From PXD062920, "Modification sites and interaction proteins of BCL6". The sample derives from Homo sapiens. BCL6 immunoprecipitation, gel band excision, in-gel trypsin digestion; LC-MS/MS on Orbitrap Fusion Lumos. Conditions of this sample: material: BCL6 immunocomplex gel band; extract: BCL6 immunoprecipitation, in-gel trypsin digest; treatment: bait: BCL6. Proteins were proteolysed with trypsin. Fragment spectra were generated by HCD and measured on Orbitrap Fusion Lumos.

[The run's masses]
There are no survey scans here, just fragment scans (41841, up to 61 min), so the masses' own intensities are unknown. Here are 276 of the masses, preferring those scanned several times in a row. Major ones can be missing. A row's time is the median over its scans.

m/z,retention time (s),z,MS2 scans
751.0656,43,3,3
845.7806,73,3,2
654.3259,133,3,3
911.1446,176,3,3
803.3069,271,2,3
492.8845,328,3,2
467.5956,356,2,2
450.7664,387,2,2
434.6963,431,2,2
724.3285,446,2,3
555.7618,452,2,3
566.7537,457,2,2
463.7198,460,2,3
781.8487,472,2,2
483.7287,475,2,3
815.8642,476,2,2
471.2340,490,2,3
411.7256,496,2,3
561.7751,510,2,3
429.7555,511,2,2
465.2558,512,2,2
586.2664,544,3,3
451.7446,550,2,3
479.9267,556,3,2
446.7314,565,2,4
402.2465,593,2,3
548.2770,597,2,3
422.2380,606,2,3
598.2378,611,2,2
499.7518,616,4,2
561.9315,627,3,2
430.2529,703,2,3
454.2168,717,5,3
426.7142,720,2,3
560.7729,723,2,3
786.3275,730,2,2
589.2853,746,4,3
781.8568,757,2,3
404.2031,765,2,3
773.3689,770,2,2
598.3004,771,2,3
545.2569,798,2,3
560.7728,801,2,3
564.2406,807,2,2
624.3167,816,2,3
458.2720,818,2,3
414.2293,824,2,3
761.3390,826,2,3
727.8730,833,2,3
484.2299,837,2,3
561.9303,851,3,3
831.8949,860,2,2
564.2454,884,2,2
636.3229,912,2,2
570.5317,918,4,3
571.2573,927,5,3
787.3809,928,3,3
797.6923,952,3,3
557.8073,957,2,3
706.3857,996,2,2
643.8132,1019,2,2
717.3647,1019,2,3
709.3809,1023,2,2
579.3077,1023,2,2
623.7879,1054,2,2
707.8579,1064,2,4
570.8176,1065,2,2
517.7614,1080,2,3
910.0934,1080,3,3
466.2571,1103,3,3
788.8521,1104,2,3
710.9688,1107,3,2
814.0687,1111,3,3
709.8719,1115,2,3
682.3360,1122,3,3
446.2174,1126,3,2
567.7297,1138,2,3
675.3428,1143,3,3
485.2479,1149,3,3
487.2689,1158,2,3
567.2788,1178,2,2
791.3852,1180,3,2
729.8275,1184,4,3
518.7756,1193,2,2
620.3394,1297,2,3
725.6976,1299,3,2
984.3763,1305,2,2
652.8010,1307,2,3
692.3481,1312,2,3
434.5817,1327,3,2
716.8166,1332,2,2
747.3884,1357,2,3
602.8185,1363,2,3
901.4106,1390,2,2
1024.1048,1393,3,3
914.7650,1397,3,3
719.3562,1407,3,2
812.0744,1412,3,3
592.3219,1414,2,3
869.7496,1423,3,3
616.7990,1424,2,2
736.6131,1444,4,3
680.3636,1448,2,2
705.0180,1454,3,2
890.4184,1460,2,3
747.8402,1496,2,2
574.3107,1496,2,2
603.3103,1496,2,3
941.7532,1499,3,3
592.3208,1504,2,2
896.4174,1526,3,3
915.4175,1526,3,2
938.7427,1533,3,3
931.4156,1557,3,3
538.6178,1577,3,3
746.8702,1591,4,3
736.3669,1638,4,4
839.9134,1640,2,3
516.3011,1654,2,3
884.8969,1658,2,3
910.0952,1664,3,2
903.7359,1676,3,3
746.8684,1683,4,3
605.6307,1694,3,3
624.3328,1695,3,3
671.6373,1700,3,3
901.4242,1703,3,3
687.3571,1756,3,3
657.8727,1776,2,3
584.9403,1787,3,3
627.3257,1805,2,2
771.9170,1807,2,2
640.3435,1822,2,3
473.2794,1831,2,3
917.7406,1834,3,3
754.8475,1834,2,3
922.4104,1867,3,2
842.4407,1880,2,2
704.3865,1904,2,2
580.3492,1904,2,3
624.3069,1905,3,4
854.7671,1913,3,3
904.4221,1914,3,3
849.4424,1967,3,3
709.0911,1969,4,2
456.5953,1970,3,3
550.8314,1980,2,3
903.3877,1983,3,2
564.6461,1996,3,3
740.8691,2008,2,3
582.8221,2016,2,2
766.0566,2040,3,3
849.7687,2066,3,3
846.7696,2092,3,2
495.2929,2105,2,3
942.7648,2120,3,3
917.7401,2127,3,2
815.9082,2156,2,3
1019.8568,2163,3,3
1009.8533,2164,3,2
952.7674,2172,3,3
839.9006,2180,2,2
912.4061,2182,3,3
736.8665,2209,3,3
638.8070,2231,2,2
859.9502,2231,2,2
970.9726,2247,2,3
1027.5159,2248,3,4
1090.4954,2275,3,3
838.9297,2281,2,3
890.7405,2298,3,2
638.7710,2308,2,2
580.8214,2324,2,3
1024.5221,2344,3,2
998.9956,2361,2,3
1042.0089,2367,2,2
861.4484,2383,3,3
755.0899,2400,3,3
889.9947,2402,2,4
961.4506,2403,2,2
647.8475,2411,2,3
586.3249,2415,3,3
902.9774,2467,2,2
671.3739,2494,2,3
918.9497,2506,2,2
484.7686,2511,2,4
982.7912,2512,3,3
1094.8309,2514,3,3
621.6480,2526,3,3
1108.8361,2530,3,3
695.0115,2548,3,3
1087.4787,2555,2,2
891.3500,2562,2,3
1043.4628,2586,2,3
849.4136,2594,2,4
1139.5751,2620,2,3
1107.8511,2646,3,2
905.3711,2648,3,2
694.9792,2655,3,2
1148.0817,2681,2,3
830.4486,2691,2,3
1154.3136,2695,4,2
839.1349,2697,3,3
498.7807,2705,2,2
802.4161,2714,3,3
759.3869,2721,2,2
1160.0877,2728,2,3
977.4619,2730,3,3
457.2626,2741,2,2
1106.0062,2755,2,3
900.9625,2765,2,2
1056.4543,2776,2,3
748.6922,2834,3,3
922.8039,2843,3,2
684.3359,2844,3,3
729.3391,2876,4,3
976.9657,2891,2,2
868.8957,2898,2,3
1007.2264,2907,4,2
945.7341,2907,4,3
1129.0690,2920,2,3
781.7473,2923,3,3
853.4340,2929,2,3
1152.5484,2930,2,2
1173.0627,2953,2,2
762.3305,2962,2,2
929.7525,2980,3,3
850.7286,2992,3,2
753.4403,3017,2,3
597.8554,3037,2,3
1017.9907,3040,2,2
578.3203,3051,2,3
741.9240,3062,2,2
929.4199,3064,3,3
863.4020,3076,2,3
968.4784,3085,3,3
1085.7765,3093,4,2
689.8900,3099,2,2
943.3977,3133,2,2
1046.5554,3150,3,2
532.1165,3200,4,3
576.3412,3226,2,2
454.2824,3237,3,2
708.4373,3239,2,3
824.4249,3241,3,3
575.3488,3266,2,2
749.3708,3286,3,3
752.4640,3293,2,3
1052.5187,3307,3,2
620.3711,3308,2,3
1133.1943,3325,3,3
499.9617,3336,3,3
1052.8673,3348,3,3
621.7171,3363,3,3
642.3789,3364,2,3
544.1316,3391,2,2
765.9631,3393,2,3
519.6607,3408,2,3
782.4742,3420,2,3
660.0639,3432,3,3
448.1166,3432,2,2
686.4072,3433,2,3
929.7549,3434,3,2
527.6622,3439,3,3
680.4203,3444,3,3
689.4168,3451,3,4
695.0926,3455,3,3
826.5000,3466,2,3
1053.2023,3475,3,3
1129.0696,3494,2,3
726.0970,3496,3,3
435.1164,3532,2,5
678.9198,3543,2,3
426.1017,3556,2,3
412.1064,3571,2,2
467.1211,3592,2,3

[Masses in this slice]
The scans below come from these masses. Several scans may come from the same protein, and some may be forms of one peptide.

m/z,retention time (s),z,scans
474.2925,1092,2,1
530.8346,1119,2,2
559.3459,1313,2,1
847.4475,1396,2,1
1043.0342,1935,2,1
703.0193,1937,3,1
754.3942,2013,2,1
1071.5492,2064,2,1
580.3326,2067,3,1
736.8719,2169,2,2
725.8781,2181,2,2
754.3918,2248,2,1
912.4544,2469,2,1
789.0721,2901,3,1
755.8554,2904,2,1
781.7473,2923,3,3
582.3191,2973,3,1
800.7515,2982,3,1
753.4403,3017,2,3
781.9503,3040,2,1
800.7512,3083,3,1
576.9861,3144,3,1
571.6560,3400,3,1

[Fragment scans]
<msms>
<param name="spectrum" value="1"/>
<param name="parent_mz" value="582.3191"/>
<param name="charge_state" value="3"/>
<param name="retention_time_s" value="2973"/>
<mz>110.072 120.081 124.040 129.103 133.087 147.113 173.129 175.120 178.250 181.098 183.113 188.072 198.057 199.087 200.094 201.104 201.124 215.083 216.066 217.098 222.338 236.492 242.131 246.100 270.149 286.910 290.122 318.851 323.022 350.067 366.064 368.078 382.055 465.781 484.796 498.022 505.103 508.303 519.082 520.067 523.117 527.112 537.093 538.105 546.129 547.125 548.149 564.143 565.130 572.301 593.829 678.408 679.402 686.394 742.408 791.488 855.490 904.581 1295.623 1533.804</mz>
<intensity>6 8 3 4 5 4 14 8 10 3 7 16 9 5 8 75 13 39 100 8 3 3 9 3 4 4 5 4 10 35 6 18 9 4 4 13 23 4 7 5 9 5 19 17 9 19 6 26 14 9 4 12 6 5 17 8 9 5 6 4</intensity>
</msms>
Annotation: 742.408 = y6, 173.129 = a2, 201.124 = b2, 678.408 = y6-CH4SO, 572.301 = y4, 855.490 = y7, 791.488 = y7-CH4SO, 175.120 = y1, 183.113 = b2-H2O, 110.072 = immonium H, 904.581 = y8-CH4SO, 484.796 = y8++, 270.149 = b3-H2O, 593.829 = y10++, 508.303 = y4-CH4SO
Plausible peptides:
  LSSSLAAM(+15.99)LIGILHM(+15.99)R (0.90)
Protein: Testis-expressed protein 10 (TEX10, Q9NXF1)

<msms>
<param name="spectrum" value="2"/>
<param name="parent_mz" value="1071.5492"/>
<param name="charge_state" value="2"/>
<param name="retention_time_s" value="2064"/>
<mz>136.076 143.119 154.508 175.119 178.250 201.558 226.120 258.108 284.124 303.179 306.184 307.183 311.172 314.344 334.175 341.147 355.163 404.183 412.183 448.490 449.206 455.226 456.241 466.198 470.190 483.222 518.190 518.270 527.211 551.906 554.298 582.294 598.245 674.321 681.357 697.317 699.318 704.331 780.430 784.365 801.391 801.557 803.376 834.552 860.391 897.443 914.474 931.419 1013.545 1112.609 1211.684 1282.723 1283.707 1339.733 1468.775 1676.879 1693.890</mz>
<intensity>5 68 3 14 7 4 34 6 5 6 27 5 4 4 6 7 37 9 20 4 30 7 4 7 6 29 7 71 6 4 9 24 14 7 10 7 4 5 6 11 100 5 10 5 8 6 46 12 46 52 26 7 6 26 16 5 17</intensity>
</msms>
Annotation: 801.391 = y7, 518.270 = y4, 143.119 = a1, 1112.609 = y10, 914.474 = y8, 1013.545 = y9, 355.163 = internal-PQE, 226.120 = internal-PQ, 449.206 = b3, 483.222 = internal-PQEGA, 306.184 = a2, 1339.733 = y13, 1211.684 = y11, 582.294 = internal-PQEGAV, 412.183 = internal-PQEG, 1693.890 = y16, 1468.775 = y14, 175.119 = y1, 931.419 = b8, 784.365 = y7-NH3, 860.391 = b7, 674.321 = b5, 341.147 = internal-DPQ, 1282.723 = y12, 258.108 = internal-QE, 334.175 = b2, 897.443 = y8-NH3, 470.190 = internal-DPQE, 303.179 = y2, 136.076 = immonium Y, 1676.879 = y16-NH3, 704.331 = y6, 284.124 = internal-PAD
Plausible peptides:
  (+57.02)-IYDPQEGAVVVLPADSQQR (0.70)
Protein: Testis-expressed protein 10 (TEX10, Q9NXF1), if the peptide is right

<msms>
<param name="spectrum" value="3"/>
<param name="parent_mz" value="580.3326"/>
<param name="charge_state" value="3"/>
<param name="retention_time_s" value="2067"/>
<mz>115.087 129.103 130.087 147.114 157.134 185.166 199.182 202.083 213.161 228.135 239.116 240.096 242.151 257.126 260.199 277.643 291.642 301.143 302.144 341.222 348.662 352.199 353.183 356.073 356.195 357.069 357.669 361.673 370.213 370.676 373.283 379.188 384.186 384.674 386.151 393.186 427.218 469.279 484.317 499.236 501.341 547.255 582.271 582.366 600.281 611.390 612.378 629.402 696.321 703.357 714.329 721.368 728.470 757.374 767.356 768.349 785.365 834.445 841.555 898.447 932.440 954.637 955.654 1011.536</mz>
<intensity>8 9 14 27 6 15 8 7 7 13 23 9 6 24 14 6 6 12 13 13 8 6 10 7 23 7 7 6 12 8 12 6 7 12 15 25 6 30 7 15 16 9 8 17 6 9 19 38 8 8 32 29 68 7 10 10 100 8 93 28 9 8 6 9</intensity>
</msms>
Annotation: 785.365 = b7, 841.555 = y7, 728.470 = y6, 629.402 = y5, 714.329 = b6, 469.279 = internal-LVQQ, 721.368 = b7-CH4SO, 898.447 = b8, 147.114 = y1, 393.186 = b7++, 257.126 = internal-QQ, 356.195 = internal-VQQ, 239.116 = b2, 612.378 = y5-NH3, 501.341 = y4, 185.166 = internal-LV-CO, 386.151 = b3, 499.236 = b4, 130.087 = y1-NH3, 260.199 = y2, 341.222 = internal-LVQ, 228.135 = internal-VQ, 373.283 = y3, 384.674 = b7-NH3++, 370.213 = internal-QQI, 767.356 = b7-H2O, 1011.536 = b9, 129.103 = y1-H2O, 954.637 = y8, 834.445 = b8-CH4SO, 582.271 = b5-H2O, 348.662 = b6-H2O++, 696.321 = b6-H2O, 757.374 = a7, 357.669 = b6++, 484.317 = y4-NH3, 213.161 = internal-LV, 242.151 = internal-QI, 600.281 = b5, 291.642 = b5-H2O++
Plausible peptides:
  THM(+15.99)LTNAILVQQIIK (0.99)
Protein: Testis-expressed protein 10 (TEX10, Q9NXF1)

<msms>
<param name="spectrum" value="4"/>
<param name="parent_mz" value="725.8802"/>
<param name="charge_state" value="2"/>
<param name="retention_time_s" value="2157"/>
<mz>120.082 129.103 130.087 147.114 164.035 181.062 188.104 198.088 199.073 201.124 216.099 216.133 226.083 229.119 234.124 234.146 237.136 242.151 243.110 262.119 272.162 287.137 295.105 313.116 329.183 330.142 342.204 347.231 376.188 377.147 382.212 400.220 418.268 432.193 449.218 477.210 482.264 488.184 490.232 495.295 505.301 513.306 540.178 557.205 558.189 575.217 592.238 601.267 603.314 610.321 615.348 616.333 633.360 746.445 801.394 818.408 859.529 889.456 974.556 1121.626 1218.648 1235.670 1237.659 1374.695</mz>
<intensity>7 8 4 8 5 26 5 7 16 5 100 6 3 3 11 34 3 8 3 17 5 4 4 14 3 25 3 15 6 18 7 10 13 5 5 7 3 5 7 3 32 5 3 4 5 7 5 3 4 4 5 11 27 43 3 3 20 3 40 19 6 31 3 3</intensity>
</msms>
Annotation: 216.099 = b2, 746.445 = y7, 974.556 = y9, 234.146 = y2, 505.301 = y5, 1235.670 = y11, 633.360 = y6, 330.142 = b3, 859.529 = y8, 1121.626 = y10, 377.147 = internal-NFD, 262.119 = internal-NF, 199.073 = b2-NH3, 347.231 = y3, 313.116 = b3-NH3, 418.268 = y4, 234.124 = internal-NF-CO, 616.333 = y6-NH3, 400.220 = internal-LQSA, 147.114 = y1, 129.103 = y1-H2O, 242.151 = internal-LQ, 120.082 = immonium F, 477.210 = b4, 575.217 = b5-NH3, 198.088 = b2-H2O, 490.232 = internal-NFDI, 216.133 = y2-H2O, 376.188 = internal-FDI, 1218.648 = y11-NH3, 188.104 = a2, 615.348 = y6-H2O, 201.124 = internal-IS, 592.238 = b5, 449.218 = a4, 272.162 = internal-SAI, 287.137 = internal-QSA, 130.087 = y1-NH3, 342.204 = internal-DIL, 243.110 = internal-QN, 229.119 = internal-DI, 818.408 = b7, 329.183 = internal-LQS
Plausible peptides:
  SQNFDILQSAISK (0.99)
Protein: Testis-expressed protein 10 (TEX10, Q9NXF1)

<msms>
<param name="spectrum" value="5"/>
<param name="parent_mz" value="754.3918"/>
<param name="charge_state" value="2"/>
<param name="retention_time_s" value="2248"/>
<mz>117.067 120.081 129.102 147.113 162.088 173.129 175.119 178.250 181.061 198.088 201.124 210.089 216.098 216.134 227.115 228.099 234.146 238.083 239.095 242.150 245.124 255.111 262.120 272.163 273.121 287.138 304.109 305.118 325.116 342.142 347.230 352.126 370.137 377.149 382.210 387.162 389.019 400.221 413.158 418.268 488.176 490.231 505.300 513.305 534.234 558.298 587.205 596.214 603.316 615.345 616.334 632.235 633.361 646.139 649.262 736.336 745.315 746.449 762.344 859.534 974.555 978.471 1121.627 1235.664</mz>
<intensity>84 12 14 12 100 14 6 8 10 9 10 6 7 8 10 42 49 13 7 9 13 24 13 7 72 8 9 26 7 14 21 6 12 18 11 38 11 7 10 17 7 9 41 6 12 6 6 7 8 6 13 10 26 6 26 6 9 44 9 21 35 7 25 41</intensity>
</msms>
Relative to scan 4, the neutral mass is about 57.02 Da heavier. Shared peaks include that scan's y4, y5, y6, y7, y8, y9, y10 and y11. Moved by the same mass: scan 4's b2 to 273.121, b3 to 387.162, b4 to 534.234, b5 to 649.262.
Annotation: 117.067 = a1, 273.121 = b2, 234.146 = y2, 746.449 = y7, 1235.664 = y11, 505.300 = y5, 387.162 = b3, 974.555 = y9, 633.361 = y6, 649.262 = b5, 1121.627 = y10, 255.111 = b2-H2O, 859.534 = y8, 347.230 = y3, 377.149 = internal-NFD, 418.268 = y4, 129.102 = y1-H2O, 173.129 = internal-IS-CO, 616.334 = y6-NH3, 262.120 = internal-NF, 245.124 = a2, 534.234 = b4, 147.113 = y1, 370.137 = b3-NH3, 120.081 = immonium F, 632.235 = b5-NH3, 201.124 = internal-IS, 762.344 = b6, 242.150 = internal-LQ, 490.231 = internal-NFDI, 745.315 = b6-NH3, 198.088 = internal-QS-H2O, 216.134 = y2-H2O, 287.138 = internal-QSA, 400.221 = internal-LQSA, 272.163 = internal-SAI, 216.098 = internal-QS, 615.345 = y6-H2O
Plausible peptides:
  (+57.02)-SQNFDILQSAISK (0.70)
Protein: Testis-expressed protein 10 (TEX10, Q9NXF1), if the peptide is right

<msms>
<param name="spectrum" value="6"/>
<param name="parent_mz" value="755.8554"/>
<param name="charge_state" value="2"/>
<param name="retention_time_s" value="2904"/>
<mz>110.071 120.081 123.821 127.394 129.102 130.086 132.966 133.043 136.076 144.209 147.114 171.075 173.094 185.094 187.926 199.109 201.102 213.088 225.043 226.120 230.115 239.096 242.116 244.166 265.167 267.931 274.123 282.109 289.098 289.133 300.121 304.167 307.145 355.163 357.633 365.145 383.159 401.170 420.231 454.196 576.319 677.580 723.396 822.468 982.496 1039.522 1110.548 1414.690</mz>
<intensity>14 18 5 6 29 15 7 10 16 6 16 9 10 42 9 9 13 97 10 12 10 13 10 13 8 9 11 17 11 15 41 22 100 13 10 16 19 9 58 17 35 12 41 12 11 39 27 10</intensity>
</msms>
Annotation: 307.145 = y2, 213.088 = b2, 420.231 = y3, 185.094 = a2, 723.396 = y6, 300.121 = b3, 1039.522 = y9, 576.319 = y5, 129.102 = y1-H2O, 1110.548 = y10, 304.167 = internal-VFG, 383.159 = b4-H2O, 120.081 = immonium F, 454.196 = b5-H2O, 282.109 = b3-H2O, 147.114 = y1, 289.133 = y2-H2O, 130.086 = y1-NH3, 822.468 = y7, 274.123 = internal-IC(+57.02), 982.496 = y8, 289.098 = internal-AGC(+57.02), 230.115 = internal-TAG, 173.094 = internal-TA, 133.043 = immonium C(cam), 401.170 = b4
Plausible peptides:
  PDSTAGC(+57.02)VFGVIC(+57.02)K (0.99)
Protein: Testis-expressed protein 10 (TEX10, Q9NXF1)

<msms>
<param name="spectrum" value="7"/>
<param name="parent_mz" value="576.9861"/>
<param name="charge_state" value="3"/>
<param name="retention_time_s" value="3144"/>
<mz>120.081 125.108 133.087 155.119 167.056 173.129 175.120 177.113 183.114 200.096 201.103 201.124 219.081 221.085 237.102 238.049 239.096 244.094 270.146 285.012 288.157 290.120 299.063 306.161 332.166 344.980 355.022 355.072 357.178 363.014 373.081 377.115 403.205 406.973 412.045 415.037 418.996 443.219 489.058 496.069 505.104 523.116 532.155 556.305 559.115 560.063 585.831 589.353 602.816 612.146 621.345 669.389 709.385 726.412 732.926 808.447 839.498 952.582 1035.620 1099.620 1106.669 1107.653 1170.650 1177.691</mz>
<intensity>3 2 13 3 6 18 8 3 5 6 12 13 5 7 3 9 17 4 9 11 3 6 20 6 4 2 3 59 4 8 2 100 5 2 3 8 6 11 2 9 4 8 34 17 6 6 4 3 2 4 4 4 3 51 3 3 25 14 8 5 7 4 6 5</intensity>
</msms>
Against scan 1, this peptide measures about 16.00 Da lighter. The peaks in common include that scan's b2 and y1. Moved by the same mass, divided by the ion's charge: scan 1's y4 to 556.305, y6 to 726.412, y7 to 839.498, y10++ to 585.831.
Annotation: 726.412 = y6, 839.498 = y7, 173.129 = a2, 556.305 = y4, 952.582 = y8, 201.124 = b2, 443.219 = y3, 270.146 = b3-H2O, 1035.620 = y9-CH4SO, 175.120 = y1, 306.161 = y2, 290.120 = internal-AAM(+15.99), 1170.650 = y10, 1177.691 = y11-CH4SO, 183.114 = b2-H2O, 403.205 = internal-LAAM(+15.99), 1099.620 = y9, 621.345 = y11++, 585.831 = y10++, 357.178 = b4-H2O, 669.389 = y5, 332.166 = internal-AM(+15.99)L, 288.157 = b3, 709.385 = y6-NH3, 808.447 = y15++, 589.353 = y11-CH4SO++
Plausible peptides:
  LSSSLAAM(+15.99)LIGILHMR (0.99)
Protein: Testis-expressed protein 10 (TEX10, Q9NXF1)

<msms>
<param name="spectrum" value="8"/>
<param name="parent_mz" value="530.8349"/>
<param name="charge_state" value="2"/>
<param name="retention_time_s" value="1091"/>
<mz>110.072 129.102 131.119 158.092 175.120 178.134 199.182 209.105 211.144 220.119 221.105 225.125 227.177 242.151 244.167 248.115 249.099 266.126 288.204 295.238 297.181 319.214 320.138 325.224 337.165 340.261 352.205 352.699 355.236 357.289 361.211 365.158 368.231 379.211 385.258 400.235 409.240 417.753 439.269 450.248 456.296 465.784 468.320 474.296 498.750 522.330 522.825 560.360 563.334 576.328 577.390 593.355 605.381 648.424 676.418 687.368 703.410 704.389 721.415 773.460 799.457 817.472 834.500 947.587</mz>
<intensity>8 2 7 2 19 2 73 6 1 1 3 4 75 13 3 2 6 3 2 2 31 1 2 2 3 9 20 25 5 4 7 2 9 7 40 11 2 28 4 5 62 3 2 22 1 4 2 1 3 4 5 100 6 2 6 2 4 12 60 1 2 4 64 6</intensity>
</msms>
Annotation: 593.355 = y5, 227.177 = b2, 199.182 = a2, 834.500 = y7, 456.296 = y4, 721.415 = y6, 385.258 = y3, 297.181 = y5++, 417.753 = y7++, 352.699 = y6-NH3++, 474.296 = y8++, 175.120 = y1, 242.151 = internal-LQ, 704.389 = y6-NH3, 340.261 = b3, 368.231 = y3-NH3, 110.072 = immonium H, 361.211 = y6++, 379.211 = internal-LQH, 209.105 = internal-HA, 947.587 = y8, 676.418 = b6, 605.381 = b5, 577.390 = a5, 450.248 = internal-LQHA, 355.236 = internal-LLQ, 576.328 = y5-NH3, 817.472 = y7-NH3, 439.269 = y4-NH3, 465.784 = y8-NH3++, 337.165 = internal-QHA, 266.126 = internal-QH, 468.320 = b4, 288.204 = y2, 158.092 = y1-NH3, 409.240 = y7-NH3++, 648.424 = a6, 211.144 = internal-PL
Plausible peptides:
  LLLQHAPLR (0.99)
Protein: Testis-expressed protein 10 (TEX10, Q9NXF1)

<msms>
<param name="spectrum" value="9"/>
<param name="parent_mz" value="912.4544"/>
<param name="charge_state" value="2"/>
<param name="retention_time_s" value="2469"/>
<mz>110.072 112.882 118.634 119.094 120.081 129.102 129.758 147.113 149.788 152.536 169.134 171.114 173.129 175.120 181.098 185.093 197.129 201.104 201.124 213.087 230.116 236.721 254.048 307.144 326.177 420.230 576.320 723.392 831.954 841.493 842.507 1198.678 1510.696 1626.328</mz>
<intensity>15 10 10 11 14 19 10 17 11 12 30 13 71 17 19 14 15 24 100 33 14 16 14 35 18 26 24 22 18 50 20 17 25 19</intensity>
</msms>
Against scan 6, the neutral mass is about 313.20 Da heavier. The peaks in common include scan 6's y1, y2, y3, y5 and y6.
Annotation: 201.124 = b2, 173.129 = a2, 307.144 = y2, 213.087 = internal-PD, 420.230 = y3, 1510.696 = y14, 576.320 = y5, 723.392 = y6, 129.102 = y1-H2O, 147.113 = y1, 185.093 = internal-PD-CO, 230.116 = internal-TAG, 120.081 = immonium F
Plausible peptides:
  TVIPDSTAGC(+57.02)VFGVIC(+57.02)K (0.90)
Protein: Testis-expressed protein 10 (TEX10, Q9NXF1)

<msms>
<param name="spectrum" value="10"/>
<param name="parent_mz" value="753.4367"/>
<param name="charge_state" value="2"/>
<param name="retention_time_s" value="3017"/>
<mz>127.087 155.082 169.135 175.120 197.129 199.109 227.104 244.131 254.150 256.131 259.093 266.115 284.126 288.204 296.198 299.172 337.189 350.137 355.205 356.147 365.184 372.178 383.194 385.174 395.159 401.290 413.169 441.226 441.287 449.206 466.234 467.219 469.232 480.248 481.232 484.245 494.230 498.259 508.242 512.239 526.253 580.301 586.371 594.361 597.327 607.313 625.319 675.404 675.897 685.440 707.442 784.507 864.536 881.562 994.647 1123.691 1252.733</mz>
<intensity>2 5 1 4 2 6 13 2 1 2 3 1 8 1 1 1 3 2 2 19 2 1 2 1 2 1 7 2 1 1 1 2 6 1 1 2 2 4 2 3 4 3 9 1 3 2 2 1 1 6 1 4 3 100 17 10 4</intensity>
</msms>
Annotation: 881.562 = y8, 356.147 = internal-PEE, 994.647 = y9, 227.104 = internal-PE, 1123.691 = y10, 586.371 = y5, 284.126 = internal-GPE, 413.169 = internal-GPEE, 469.232 = internal-PEEL, 685.440 = y6, 199.109 = internal-PE-CO, 155.082 = internal-GP, 175.120 = y1, 1252.733 = y11, 784.507 = y7, 864.536 = y8-NH3, 259.093 = internal-EE, 597.327 = a6, 512.239 = b5, 127.087 = internal-GP-CO, 625.319 = b6, 494.230 = b5-H2O, 484.245 = a5, 197.129 = internal-PV, 365.184 = b4-H2O, 607.313 = b6-H2O, 383.194 = b4, 594.361 = internal-PVVGQL, 372.178 = internal-EEL, 296.198 = internal-PVV, 401.290 = y3, 169.135 = internal-PV-CO, 254.150 = b3, 441.287 = y8++, 299.172 = internal-GQL, 675.404 = y12++, 266.115 = internal-GPE-H2O, 288.204 = y2
Plausible peptides:
  VGPEELPVVGQLLR (0.99)
Protein: Testis-expressed protein 10 (TEX10, Q9NXF1)

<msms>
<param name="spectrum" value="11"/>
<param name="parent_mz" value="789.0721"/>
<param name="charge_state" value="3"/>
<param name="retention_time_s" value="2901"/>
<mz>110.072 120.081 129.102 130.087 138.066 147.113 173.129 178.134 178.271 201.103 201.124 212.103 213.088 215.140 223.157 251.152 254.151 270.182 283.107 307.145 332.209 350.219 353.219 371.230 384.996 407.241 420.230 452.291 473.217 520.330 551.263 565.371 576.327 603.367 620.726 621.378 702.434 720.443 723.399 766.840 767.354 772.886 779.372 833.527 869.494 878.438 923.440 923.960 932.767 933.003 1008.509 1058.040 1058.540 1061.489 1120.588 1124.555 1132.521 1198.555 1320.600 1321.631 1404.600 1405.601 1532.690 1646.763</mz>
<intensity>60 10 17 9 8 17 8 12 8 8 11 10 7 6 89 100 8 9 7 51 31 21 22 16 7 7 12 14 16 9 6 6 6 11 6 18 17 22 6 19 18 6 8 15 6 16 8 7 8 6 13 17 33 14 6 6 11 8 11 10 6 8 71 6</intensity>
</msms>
Annotation: none
Plausible peptides: no reliable match

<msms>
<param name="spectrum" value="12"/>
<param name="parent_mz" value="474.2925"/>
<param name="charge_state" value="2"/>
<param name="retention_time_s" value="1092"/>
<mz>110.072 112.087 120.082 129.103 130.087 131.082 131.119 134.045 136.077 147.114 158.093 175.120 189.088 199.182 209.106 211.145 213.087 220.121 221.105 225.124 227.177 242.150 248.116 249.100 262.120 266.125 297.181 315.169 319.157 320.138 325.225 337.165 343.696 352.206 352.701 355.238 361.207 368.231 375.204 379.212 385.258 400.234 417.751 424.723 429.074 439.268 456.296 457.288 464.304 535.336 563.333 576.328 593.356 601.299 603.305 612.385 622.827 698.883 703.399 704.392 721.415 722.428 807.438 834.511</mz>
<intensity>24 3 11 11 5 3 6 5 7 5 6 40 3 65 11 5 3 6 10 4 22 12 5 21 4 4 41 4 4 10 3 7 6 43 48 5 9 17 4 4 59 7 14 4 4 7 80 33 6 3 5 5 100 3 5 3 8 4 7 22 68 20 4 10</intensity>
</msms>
Compared with scan 8, this peptide measures about 113.08 Da lighter. The peaks in common include scan 8's y1, y3, y4, y5, y5++, y6, y6++ and y7++. Shifted by that mass: that scan's b4 to 355.238 (b3 here), b6 to 563.333 (b5 here).
Annotation: 593.356 = y5, 456.296 = y4, 721.415 = y6, 199.182 = a2, 385.258 = y3, 352.701 = y6-NH3++, 297.181 = y5++, 175.120 = y1, 110.072 = immonium H, 227.177 = b2, 704.392 = y6-NH3, 368.231 = y3-NH3, 417.751 = y7++, 242.150 = internal-LQ, 209.106 = internal-HA, 361.207 = y6++, 337.165 = internal-QHA, 439.268 = y4-NH3, 158.093 = y1-NH3, 355.238 = b3, 563.333 = b5, 576.328 = y5-NH3, 211.145 = internal-PL, 266.125 = internal-QH, 379.212 = internal-LQH, 535.336 = a5, 112.087 = immonium R-NH3
Plausible peptides:
  LLQHAPLR (0.99)
Protein: Testis-expressed protein 10 (TEX10, Q9NXF1)

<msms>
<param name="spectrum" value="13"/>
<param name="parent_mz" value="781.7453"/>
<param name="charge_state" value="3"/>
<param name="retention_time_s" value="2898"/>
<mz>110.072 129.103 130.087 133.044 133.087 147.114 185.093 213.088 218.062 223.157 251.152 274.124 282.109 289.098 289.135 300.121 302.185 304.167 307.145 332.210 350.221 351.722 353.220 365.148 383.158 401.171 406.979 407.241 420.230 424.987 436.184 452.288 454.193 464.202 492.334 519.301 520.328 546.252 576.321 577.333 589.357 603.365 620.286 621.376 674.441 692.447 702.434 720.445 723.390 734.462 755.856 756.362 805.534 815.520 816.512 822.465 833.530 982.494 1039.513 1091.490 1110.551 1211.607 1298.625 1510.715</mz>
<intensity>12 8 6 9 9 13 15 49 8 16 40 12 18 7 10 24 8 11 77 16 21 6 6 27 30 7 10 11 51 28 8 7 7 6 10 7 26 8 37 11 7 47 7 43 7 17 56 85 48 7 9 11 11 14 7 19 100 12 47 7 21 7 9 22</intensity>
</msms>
Compared with scan 9, this peptide measures about 519.32 Da heavier. Shared peaks include that scan's y1, y2, y3, y5, y6 and y14. Moved by the same mass: scan 9's b2 to 720.445 (b7 here).
Annotation: 833.530 = b8, 720.445 = b7, 307.145 = y2, 702.434 = b7-H2O, 420.230 = y3, 213.088 = internal-PD, 723.390 = y6, 603.365 = b6-H2O, 1039.513 = y9, 621.376 = b6, 251.152 = b2, 576.321 = y5, 520.328 = b5, 300.121 = internal-PDS, 1510.715 = y14, 350.221 = b3, 1110.551 = y10, 822.465 = y7, 282.109 = internal-PDS-H2O, 692.447 = a7, 332.210 = b3-H2O, 223.157 = a2, 185.093 = internal-PD-CO, 815.520 = b8-H2O, 147.114 = y1, 982.494 = y8, 274.124 = internal-IC(+57.02), 110.072 = immonium H, 304.167 = internal-VFG, 805.534 = a8, 756.362 = y14++ iso1, 407.241 = b4, 289.135 = y2-H2O, 492.334 = a5, 755.856 = y14++, 133.044 = immonium C(cam), 1298.625 = y12, 129.103 = y1-H2O, 218.062 = internal-GC(+57.02), 302.185 = b6-H2O++, 519.301 = y4, 401.171 = internal-PDST, 1211.607 = y11, 289.098 = internal-AGC(+57.02), 130.087 = y1-NH3, 351.722 = b7-H2O++, 464.202 = internal-GC(+57.02)VF
Plausible peptides:
  HLVGLTVIPDSTAGC(+57.02)VFGVIC(+57.02)K (0.99)
Protein: Testis-expressed protein 10 (TEX10, Q9NXF1)

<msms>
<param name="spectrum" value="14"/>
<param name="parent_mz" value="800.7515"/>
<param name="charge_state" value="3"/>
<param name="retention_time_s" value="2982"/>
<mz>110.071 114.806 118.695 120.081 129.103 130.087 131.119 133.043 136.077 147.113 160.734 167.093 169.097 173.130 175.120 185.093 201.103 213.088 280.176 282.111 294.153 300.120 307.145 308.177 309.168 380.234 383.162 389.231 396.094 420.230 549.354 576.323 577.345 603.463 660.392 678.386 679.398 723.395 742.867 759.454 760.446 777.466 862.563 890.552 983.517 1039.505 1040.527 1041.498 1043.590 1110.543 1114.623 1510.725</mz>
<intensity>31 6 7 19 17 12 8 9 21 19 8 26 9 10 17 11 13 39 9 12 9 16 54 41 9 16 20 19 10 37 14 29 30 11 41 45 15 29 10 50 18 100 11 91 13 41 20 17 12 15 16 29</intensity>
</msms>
Annotation: 777.466 = b7, 890.552 = b8, 307.145 = y2, 759.454 = b7-H2O, 678.386 = b6, 1039.505 = y9, 308.177 = b2, 660.392 = b6-H2O, 213.088 = internal-PD, 420.230 = y3, 110.071 = immonium H, 577.345 = b5, 723.395 = y6, 1510.725 = y14, 576.323 = y5, 167.093 = a1, 147.113 = y1, 120.081 = immonium F, 389.231 = b7++, 129.103 = y1-H2O, 300.120 = internal-PDS, 380.234 = b7-H2O++, 1110.543 = y10, 549.354 = a5, 282.111 = internal-PDS-H2O, 130.087 = y1-NH3, 185.093 = internal-PD-CO, 280.176 = a2, 133.043 = immonium C(cam)
Plausible peptides:
  (+57.02)-HLVGLTVIPDSTAGC(+57.02)VFGVIC(+57.02)K (0.40)
  H(+57.02)LVGLTVIPDSTAGC(+57.02)VFGVIC(+57.02)K (0.35)
Same sequence; the site is what is uncertain.
Protein: Testis-expressed protein 10 (TEX10, Q9NXF1), if the peptide is right

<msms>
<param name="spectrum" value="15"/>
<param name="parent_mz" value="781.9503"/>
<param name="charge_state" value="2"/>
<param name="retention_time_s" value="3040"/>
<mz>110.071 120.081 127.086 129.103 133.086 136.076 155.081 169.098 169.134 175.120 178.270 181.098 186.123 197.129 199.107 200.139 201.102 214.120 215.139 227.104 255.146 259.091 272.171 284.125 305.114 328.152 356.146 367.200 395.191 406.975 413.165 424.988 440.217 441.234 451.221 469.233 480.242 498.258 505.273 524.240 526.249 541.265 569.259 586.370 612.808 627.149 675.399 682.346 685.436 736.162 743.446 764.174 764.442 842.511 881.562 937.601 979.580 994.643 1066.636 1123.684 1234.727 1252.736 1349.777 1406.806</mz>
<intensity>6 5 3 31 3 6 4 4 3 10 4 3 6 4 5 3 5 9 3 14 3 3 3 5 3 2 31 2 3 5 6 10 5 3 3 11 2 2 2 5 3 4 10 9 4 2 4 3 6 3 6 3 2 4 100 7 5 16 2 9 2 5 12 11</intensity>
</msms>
Relative to scan 10, this peptide measures about 57.03 Da heavier. Shared peaks include that scan's y1, y5, y6, y8, y9, y10, y11 and y12++. Shifted by that mass: that scan's b4 to 440.217, b5 to 569.259, b6 to 682.346.
Annotation: 881.562 = y8, 356.146 = internal-PEE, 129.103 = a1, 994.643 = y9, 227.104 = internal-PE, 1349.777 = y12, 469.233 = internal-PEEL, 1406.806 = y13, 175.120 = y1, 569.259 = b5, 214.120 = b2, 1123.684 = y10, 586.370 = y5, 186.123 = a2, 685.436 = y6, 199.107 = internal-PE-CO, 1252.736 = y11, 440.217 = b4, 284.125 = internal-GPE, 675.399 = y12++, 155.081 = internal-GP, 197.129 = internal-PV, 541.265 = a5, 682.346 = b6, 127.086 = internal-GP-CO, 169.134 = internal-PV-CO, 1234.727 = y11-H2O
Plausible peptides:
  (+57.02)-VGPEELPVVGQLLR (0.90)
Protein: Testis-expressed protein 10 (TEX10, Q9NXF1)

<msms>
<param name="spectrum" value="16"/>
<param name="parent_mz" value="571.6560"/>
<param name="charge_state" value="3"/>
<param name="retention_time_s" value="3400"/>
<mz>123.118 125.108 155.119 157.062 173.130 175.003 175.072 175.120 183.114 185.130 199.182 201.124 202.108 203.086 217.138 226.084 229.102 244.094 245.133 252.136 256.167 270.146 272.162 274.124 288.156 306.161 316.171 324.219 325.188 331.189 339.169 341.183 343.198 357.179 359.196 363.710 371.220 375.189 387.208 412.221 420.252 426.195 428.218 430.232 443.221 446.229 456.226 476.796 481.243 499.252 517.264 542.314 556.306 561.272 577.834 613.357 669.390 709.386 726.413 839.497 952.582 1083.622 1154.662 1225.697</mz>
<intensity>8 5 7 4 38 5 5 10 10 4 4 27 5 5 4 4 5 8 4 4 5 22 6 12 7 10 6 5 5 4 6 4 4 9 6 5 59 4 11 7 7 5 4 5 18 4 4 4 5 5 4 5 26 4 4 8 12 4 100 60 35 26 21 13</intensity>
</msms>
Against scan 7, the neutral mass is about 15.99 Da lighter. Shared peaks include that scan's y1, y2, y3, y4, y5, y6, y7 and y8. Moved by the same mass, divided by the ion's charge: that scan's y9 to 1083.622, y10 to 1154.662, y10++ to 577.834, y11++ to 613.357.
Annotation: 726.413 = y6, 839.497 = y7, 173.130 = a2, 952.582 = y8, 201.124 = b2, 556.306 = y4, 1083.622 = y9, 270.146 = b3-H2O, 1154.662 = y10, 443.221 = y3, 1225.697 = y11, 669.390 = y5, 274.124 = internal-AAM, 387.208 = internal-LAAM, 175.120 = y1, 306.161 = y2, 183.114 = b2-H2O, 357.179 = b4-H2O, 613.357 = y11++, 420.252 = y7++, 288.156 = b3, 359.196 = internal-SSLA, 316.171 = internal-AML, 272.162 = internal-SLA, 203.086 = internal-AM, 363.710 = y6++, 256.167 = internal-LAA, 175.072 = internal-SS, 542.314 = y9++, 426.195 = y3-NH3, 476.796 = y8++, 343.198 = internal-SLAA, 217.138 = internal-ML-CO, 709.386 = y6-NH3, 157.062 = internal-SS-H2O, 245.133 = internal-ML, 577.834 = y10++, 185.130 = internal-LA, 375.189 = b4
Plausible peptides:
  LSSSLAAMLIGILHMR (0.99)
Protein: Testis-expressed protein 10 (TEX10, Q9NXF1)

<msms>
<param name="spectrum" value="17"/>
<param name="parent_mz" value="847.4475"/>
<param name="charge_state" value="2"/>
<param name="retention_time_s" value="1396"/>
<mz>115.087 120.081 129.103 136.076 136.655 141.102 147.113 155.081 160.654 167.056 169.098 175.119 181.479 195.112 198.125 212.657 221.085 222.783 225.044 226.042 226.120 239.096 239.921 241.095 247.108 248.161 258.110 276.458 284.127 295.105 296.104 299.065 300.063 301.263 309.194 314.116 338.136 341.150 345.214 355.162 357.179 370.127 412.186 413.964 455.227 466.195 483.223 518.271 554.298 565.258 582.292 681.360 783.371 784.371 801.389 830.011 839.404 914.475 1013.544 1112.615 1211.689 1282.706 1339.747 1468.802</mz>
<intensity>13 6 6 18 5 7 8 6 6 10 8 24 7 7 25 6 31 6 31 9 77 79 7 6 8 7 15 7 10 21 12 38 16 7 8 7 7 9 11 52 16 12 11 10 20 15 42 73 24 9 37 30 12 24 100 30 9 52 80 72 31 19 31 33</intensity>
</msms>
Annotation: 801.389 = y7, 1013.544 = y9, 226.120 = b2, 518.271 = y4, 1112.615 = y10, 355.162 = b3, 914.475 = y8, 483.223 = b5, 582.292 = b6, 1468.802 = y14, 1339.747 = y13, 1211.689 = y11, 681.360 = b7, 198.125 = a2, 784.371 = y7-NH3, 175.119 = y1, 554.298 = a6, 455.227 = a5, 1282.706 = y12, 357.179 = internal-EGAV, 258.110 = internal-QE, 466.195 = b5-NH3, 783.371 = y7-H2O, 412.186 = b4, 284.127 = internal-PAD, 565.258 = b6-NH3, 169.098 = internal-PA, 338.136 = b3-NH3, 141.102 = internal-PA-CO
Plausible peptides:
  PQEGAVVVLPADSQQR (0.99)
Protein: Testis-expressed protein 10 (TEX10, Q9NXF1)

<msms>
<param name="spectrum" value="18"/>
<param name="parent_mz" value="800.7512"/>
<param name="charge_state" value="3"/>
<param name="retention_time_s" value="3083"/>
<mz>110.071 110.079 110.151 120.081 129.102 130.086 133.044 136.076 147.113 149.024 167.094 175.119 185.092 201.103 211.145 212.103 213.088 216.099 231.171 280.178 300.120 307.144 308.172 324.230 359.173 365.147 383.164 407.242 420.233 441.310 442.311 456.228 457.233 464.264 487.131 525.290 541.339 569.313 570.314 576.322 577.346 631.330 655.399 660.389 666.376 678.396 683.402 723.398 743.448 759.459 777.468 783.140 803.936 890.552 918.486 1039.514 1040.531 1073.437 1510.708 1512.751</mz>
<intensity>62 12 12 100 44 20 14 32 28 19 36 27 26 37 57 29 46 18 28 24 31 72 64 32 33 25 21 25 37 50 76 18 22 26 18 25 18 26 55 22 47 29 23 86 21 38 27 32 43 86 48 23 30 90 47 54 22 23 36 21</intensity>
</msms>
Against scan 13, the neutral mass is about 57.02 Da heavier. The peaks in common include that scan's y1, y2, y3, y5, y6, y9 and y14. Moved by the same mass: scan 13's b2 to 308.172, b3 to 407.242, b4 to 464.264, b5 to 577.346, b6 to 678.396.
Annotation: 120.081 = immonium F, 890.552 = b8, 660.389 = b6-H2O, 759.459 = b7-H2O, 307.144 = y2, 308.172 = b2, 110.071 = immonium H, 211.145 = internal-IP, 1039.514 = y9, 777.468 = b7, 577.346 = b5, 213.088 = internal-PD, 129.102 = y1-H2O, 678.396 = b6, 420.233 = y3, 1510.708 = y14, 167.094 = a1, 723.398 = y6, 300.120 = internal-PDS, 147.113 = y1, 464.264 = b4, 185.092 = internal-PD-CO, 407.242 = b3, 280.178 = a2, 576.322 = y5, 130.086 = y1-NH3, 133.044 = immonium C(cam)
Plausible peptides:
  (+57.02)-HLVGLTVIPDSTAGC(+57.02)VFGVIC(+57.02)K (0.55)
  H(+57.02)LVGLTVIPDSTAGC(+57.02)VFGVIC(+57.02)K (0.15)
Same sequence; the site is what is uncertain.
Protein: Testis-expressed protein 10 (TEX10, Q9NXF1), if the peptide is right

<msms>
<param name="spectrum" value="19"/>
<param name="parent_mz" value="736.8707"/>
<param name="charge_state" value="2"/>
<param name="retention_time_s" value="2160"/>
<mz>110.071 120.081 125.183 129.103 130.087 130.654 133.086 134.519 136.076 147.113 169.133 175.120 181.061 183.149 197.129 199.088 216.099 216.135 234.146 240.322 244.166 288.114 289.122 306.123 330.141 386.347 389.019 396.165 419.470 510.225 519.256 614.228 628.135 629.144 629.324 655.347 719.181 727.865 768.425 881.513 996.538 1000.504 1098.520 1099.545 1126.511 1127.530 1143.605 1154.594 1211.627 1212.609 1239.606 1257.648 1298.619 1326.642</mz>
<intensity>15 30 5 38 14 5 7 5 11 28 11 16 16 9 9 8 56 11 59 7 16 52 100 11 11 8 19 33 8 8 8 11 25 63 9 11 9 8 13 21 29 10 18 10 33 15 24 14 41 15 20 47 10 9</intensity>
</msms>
Annotation: none
Plausible peptides: no confident match

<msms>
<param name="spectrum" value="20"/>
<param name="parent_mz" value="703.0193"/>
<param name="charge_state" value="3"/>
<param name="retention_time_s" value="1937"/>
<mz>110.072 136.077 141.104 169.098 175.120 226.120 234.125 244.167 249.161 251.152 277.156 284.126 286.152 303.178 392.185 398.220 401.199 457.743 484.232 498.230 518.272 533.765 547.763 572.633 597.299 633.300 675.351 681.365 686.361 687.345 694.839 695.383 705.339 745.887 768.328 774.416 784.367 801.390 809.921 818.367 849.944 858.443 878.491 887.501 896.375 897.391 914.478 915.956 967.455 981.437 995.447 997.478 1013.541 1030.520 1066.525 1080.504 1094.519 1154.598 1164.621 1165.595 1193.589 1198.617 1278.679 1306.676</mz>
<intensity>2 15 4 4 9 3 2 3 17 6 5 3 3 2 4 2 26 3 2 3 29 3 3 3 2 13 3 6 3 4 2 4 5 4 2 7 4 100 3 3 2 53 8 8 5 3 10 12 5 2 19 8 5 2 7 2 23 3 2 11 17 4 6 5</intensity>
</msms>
Compared with scan 17, this peptide measures about 413.16 Da heavier. Shared peaks include scan 17's y1, y4, y7, y8 and y9. Moved by the same mass: that scan's b3 to 768.328 (b6 here), b5 to 896.375 (b8 here), b6 to 995.447 (b9 here), b7 to 1094.519 (b10 here).
Annotation: 801.390 = y7, 858.443 = y16++, 518.272 = y4, 401.199 = y7++, 1094.519 = b10, 995.447 = b9, 1193.589 = b11, 249.161 = a2, 136.077 = immonium Y, 633.300 = y5, 915.956 = y17++, 1165.595 = a11, 914.478 = y8, 175.120 = y1, 1066.525 = a10, 1278.679 = a12, 896.375 = b8, 967.455 = a9, 1013.541 = y9, 277.156 = b2, 1306.676 = b12, 745.887 = y14++, 784.367 = y7-NH3, 392.185 = b3, 169.098 = internal-PA, 141.104 = internal-PA-CO, 226.120 = internal-PQ, 809.921 = y15++, 286.152 = y2-NH3, 572.633 = y16+++, 284.126 = internal-PAD, 457.743 = y8++, 303.178 = y2, 768.328 = b6
Plausible peptides:
  IYDPQEGAVVVLPADSQQR plus a sodium ion in place of a proton (+21.982 Da), site not determined (0.90)
Protein: Testis-expressed protein 10 (TEX10, Q9NXF1)

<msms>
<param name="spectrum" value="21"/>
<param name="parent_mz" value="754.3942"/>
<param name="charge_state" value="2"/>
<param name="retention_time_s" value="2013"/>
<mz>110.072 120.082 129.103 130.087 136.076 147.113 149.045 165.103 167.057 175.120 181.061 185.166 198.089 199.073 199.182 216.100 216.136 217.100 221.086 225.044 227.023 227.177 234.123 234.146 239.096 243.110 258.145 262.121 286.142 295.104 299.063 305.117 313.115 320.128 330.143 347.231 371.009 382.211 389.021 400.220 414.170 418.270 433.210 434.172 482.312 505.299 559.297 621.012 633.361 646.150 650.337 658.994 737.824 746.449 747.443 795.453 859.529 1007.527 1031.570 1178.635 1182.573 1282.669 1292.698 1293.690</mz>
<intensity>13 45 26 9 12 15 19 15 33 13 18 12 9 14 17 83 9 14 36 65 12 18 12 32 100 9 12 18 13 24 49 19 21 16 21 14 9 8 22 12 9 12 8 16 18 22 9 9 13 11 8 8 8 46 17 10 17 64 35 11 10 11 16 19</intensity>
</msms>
Compared with scan 4, the neutral mass is about 57.03 Da heavier. Recurring here: scan 4's y1, y2, y3, y4, y5, y6, y7 and y8. Shifted by that mass: that scan's y9 to 1031.570, y10 to 1178.635, y11 to 1292.698.
Annotation: 216.100 = b2, 746.449 = y7, 120.082 = immonium F, 1031.570 = y9, 234.146 = y2, 129.103 = y1-H2O, 505.299 = y5, 313.115 = b3-NH3, 330.143 = b3, 859.529 = y8, 434.172 = internal-NFD(+57.02), 1292.698 = y11, 147.113 = y1, 199.073 = b2-NH3, 347.231 = y3, 633.361 = y6, 400.220 = internal-LQSA, 418.270 = y4, 1178.635 = y10, 216.136 = y2-H2O, 130.087 = y1-NH3, 198.089 = b2-H2O, 433.210 = internal-FD(+57.02)I
Plausible peptides:
  SQNFD(+57.02)ILQSAISK (0.90)
Protein: Testis-expressed protein 10 (TEX10, Q9NXF1)

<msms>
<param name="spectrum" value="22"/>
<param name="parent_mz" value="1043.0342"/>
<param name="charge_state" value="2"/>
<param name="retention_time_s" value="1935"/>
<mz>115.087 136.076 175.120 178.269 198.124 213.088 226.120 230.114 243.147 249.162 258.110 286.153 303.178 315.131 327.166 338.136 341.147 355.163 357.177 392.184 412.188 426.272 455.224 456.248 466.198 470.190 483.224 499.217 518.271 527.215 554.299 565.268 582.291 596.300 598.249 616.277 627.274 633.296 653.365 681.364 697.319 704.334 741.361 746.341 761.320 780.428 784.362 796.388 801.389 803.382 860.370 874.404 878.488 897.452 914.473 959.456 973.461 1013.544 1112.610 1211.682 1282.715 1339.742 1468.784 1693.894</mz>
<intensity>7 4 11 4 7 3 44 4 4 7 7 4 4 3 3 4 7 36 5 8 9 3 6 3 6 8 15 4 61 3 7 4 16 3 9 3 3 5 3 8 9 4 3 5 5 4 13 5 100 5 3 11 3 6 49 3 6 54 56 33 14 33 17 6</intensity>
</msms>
Relative to scan 20, the neutral mass is about 21.98 Da lighter. Recurring here: that scan's b3, y1, y2, y4, y5, y7, y8 and y9. Shifted by that mass: that scan's b6 to 746.341, b8 to 874.404, b9 to 973.461.
Annotation: 801.389 = y7, 518.271 = y4, 1112.610 = y10, 1013.544 = y9, 914.473 = y8, 226.120 = internal-PQ, 355.163 = internal-PQE, 1211.682 = y11, 1339.742 = y13, 1468.784 = y14, 582.291 = internal-PQEGAV, 483.224 = internal-PQEGA, 1282.715 = y12, 784.362 = y7-NH3, 874.404 = b8, 175.120 = y1, 412.188 = internal-PQEG, 470.190 = internal-DPQE, 392.184 = b3, 198.124 = internal-PQ-CO, 341.147 = internal-DPQ, 258.110 = internal-QE, 249.162 = a2, 973.461 = b9, 897.452 = y8-NH3, 1693.894 = y16, 633.296 = y5, 357.177 = internal-EGAV, 746.341 = b6, 136.076 = immonium Y, 230.114 = internal-QE-CO, 704.334 = y6, 303.178 = y2, 286.153 = y2-NH3, 499.217 = internal-PADSQ, 627.274 = internal-PADSQQ, 213.088 = internal-DP, 616.277 = y5-NH3, 315.131 = internal-QEG
Plausible peptides:
  IYDPQEGAVVVLPADSQQR (0.99)
Protein: Testis-expressed protein 10 (TEX10, Q9NXF1)

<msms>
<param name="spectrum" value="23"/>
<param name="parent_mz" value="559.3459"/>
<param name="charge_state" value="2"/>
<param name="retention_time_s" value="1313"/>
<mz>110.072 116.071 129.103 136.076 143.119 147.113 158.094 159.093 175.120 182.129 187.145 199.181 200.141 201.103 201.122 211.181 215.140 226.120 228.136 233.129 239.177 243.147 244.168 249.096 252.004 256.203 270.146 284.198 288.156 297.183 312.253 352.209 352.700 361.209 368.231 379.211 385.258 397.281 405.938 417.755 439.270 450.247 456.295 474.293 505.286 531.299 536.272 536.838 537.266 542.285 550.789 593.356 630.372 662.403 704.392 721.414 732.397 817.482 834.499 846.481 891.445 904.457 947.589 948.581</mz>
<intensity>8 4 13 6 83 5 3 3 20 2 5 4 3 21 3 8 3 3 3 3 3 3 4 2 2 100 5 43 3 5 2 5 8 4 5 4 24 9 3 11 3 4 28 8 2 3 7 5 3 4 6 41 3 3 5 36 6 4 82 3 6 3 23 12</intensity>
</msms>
Against scan 8, the neutral mass is about 57.02 Da heavier. The peaks in common include that scan's y5, y5++, y6, y6++, y7, y7++, y8 and y8++. Shifted by that mass: scan 8's b2 to 284.198, b3 to 397.281, b5 to 662.403.
Annotation: 256.203 = a2, 143.119 = a1, 834.499 = y7, 284.198 = b2, 593.356 = y5, 721.414 = y6, 456.295 = y4, 385.258 = y3, 947.589 = y8, 175.120 = y1, 417.755 = y7++, 397.281 = b3, 474.293 = y8++, 352.700 = y6-NH3++, 110.072 = immonium H, 368.231 = y3-NH3, 704.392 = y6-NH3, 297.183 = y5++, 817.482 = y7-NH3, 379.211 = internal-LQH, 361.209 = y6++, 450.247 = internal-LQHA, 662.403 = b5, 158.094 = y1-NH3, 439.270 = y4-NH3
Plausible peptides:
  (+57.02)-LLLQHAPLR (0.85)
Protein: Testis-expressed protein 10 (TEX10, Q9NXF1)

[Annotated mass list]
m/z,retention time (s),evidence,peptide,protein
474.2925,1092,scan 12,LLQHAPLR,TEX10
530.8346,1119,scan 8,LLLQHAPLR,TEX10
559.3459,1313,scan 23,(+57.02)-LLLQHAPLR,TEX10
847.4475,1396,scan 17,PQEGAVVVLPADSQQR,TEX10
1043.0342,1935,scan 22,IYDPQEGAVVVLPADSQQR,TEX10
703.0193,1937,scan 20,"IYDPQEGAVVVLPADSQQR and a sodium ion in place of a proton (+21.982 Da), position not fixed by the fragments",TEX10
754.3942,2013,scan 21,SQNFD(+57.02)ILQSAISK,TEX10
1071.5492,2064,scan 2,(+57.02)-IYDPQEGAVVVLPADSQQR (uncertain),"TEX10, if the peptide is right"
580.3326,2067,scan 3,THM(+15.99)LTNAILVQQIIK,TEX10
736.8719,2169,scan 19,not assigned,-
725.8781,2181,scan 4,SQNFDILQSAISK,TEX10
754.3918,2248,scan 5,(+57.02)-SQNFDILQSAISK (uncertain),"TEX10, if the peptide is right"
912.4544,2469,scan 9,TVIPDSTAGC(+57.02)VFGVIC(+57.02)K,TEX10
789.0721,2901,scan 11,not assigned,-
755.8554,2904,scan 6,PDSTAGC(+57.02)VFGVIC(+57.02)K,TEX10
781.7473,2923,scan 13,HLVGLTVIPDSTAGC(+57.02)VFGVIC(+57.02)K,TEX10
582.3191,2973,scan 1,LSSSLAAM(+15.99)LIGILHM(+15.99)R,TEX10
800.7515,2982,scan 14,(+57.02)-HLVGLTVIPDSTAGC(+57.02)VFGVIC(+57.02)K (only a guess),"TEX10, if the peptide is right"
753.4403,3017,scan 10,VGPEELPVVGQLLR,TEX10
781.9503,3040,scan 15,(+57.02)-VGPEELPVVGQLLR,TEX10
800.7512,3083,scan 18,(+57.02)-HLVGLTVIPDSTAGC(+57.02)VFGVIC(+57.02)K (uncertain),"TEX10, if the peptide is right"
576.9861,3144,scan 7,LSSSLAAM(+15.99)LIGILHMR,TEX10
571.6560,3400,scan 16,LSSSLAAMLIGILHMR,TEX10

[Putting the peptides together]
- Scans 1, 3, 4, 6, 7, 8, 9, 10, 12, 13, 15, 16, 17, 20, 21, 22 and 23: 11 peptides of Testis-expressed protein 10 (TEX10, Q9NXF1). These scans cover residues 599-617, 645-660, 747-781 and 852-889 of its 929 residues. Scans 2, 5, 14 and 18 may belong here too.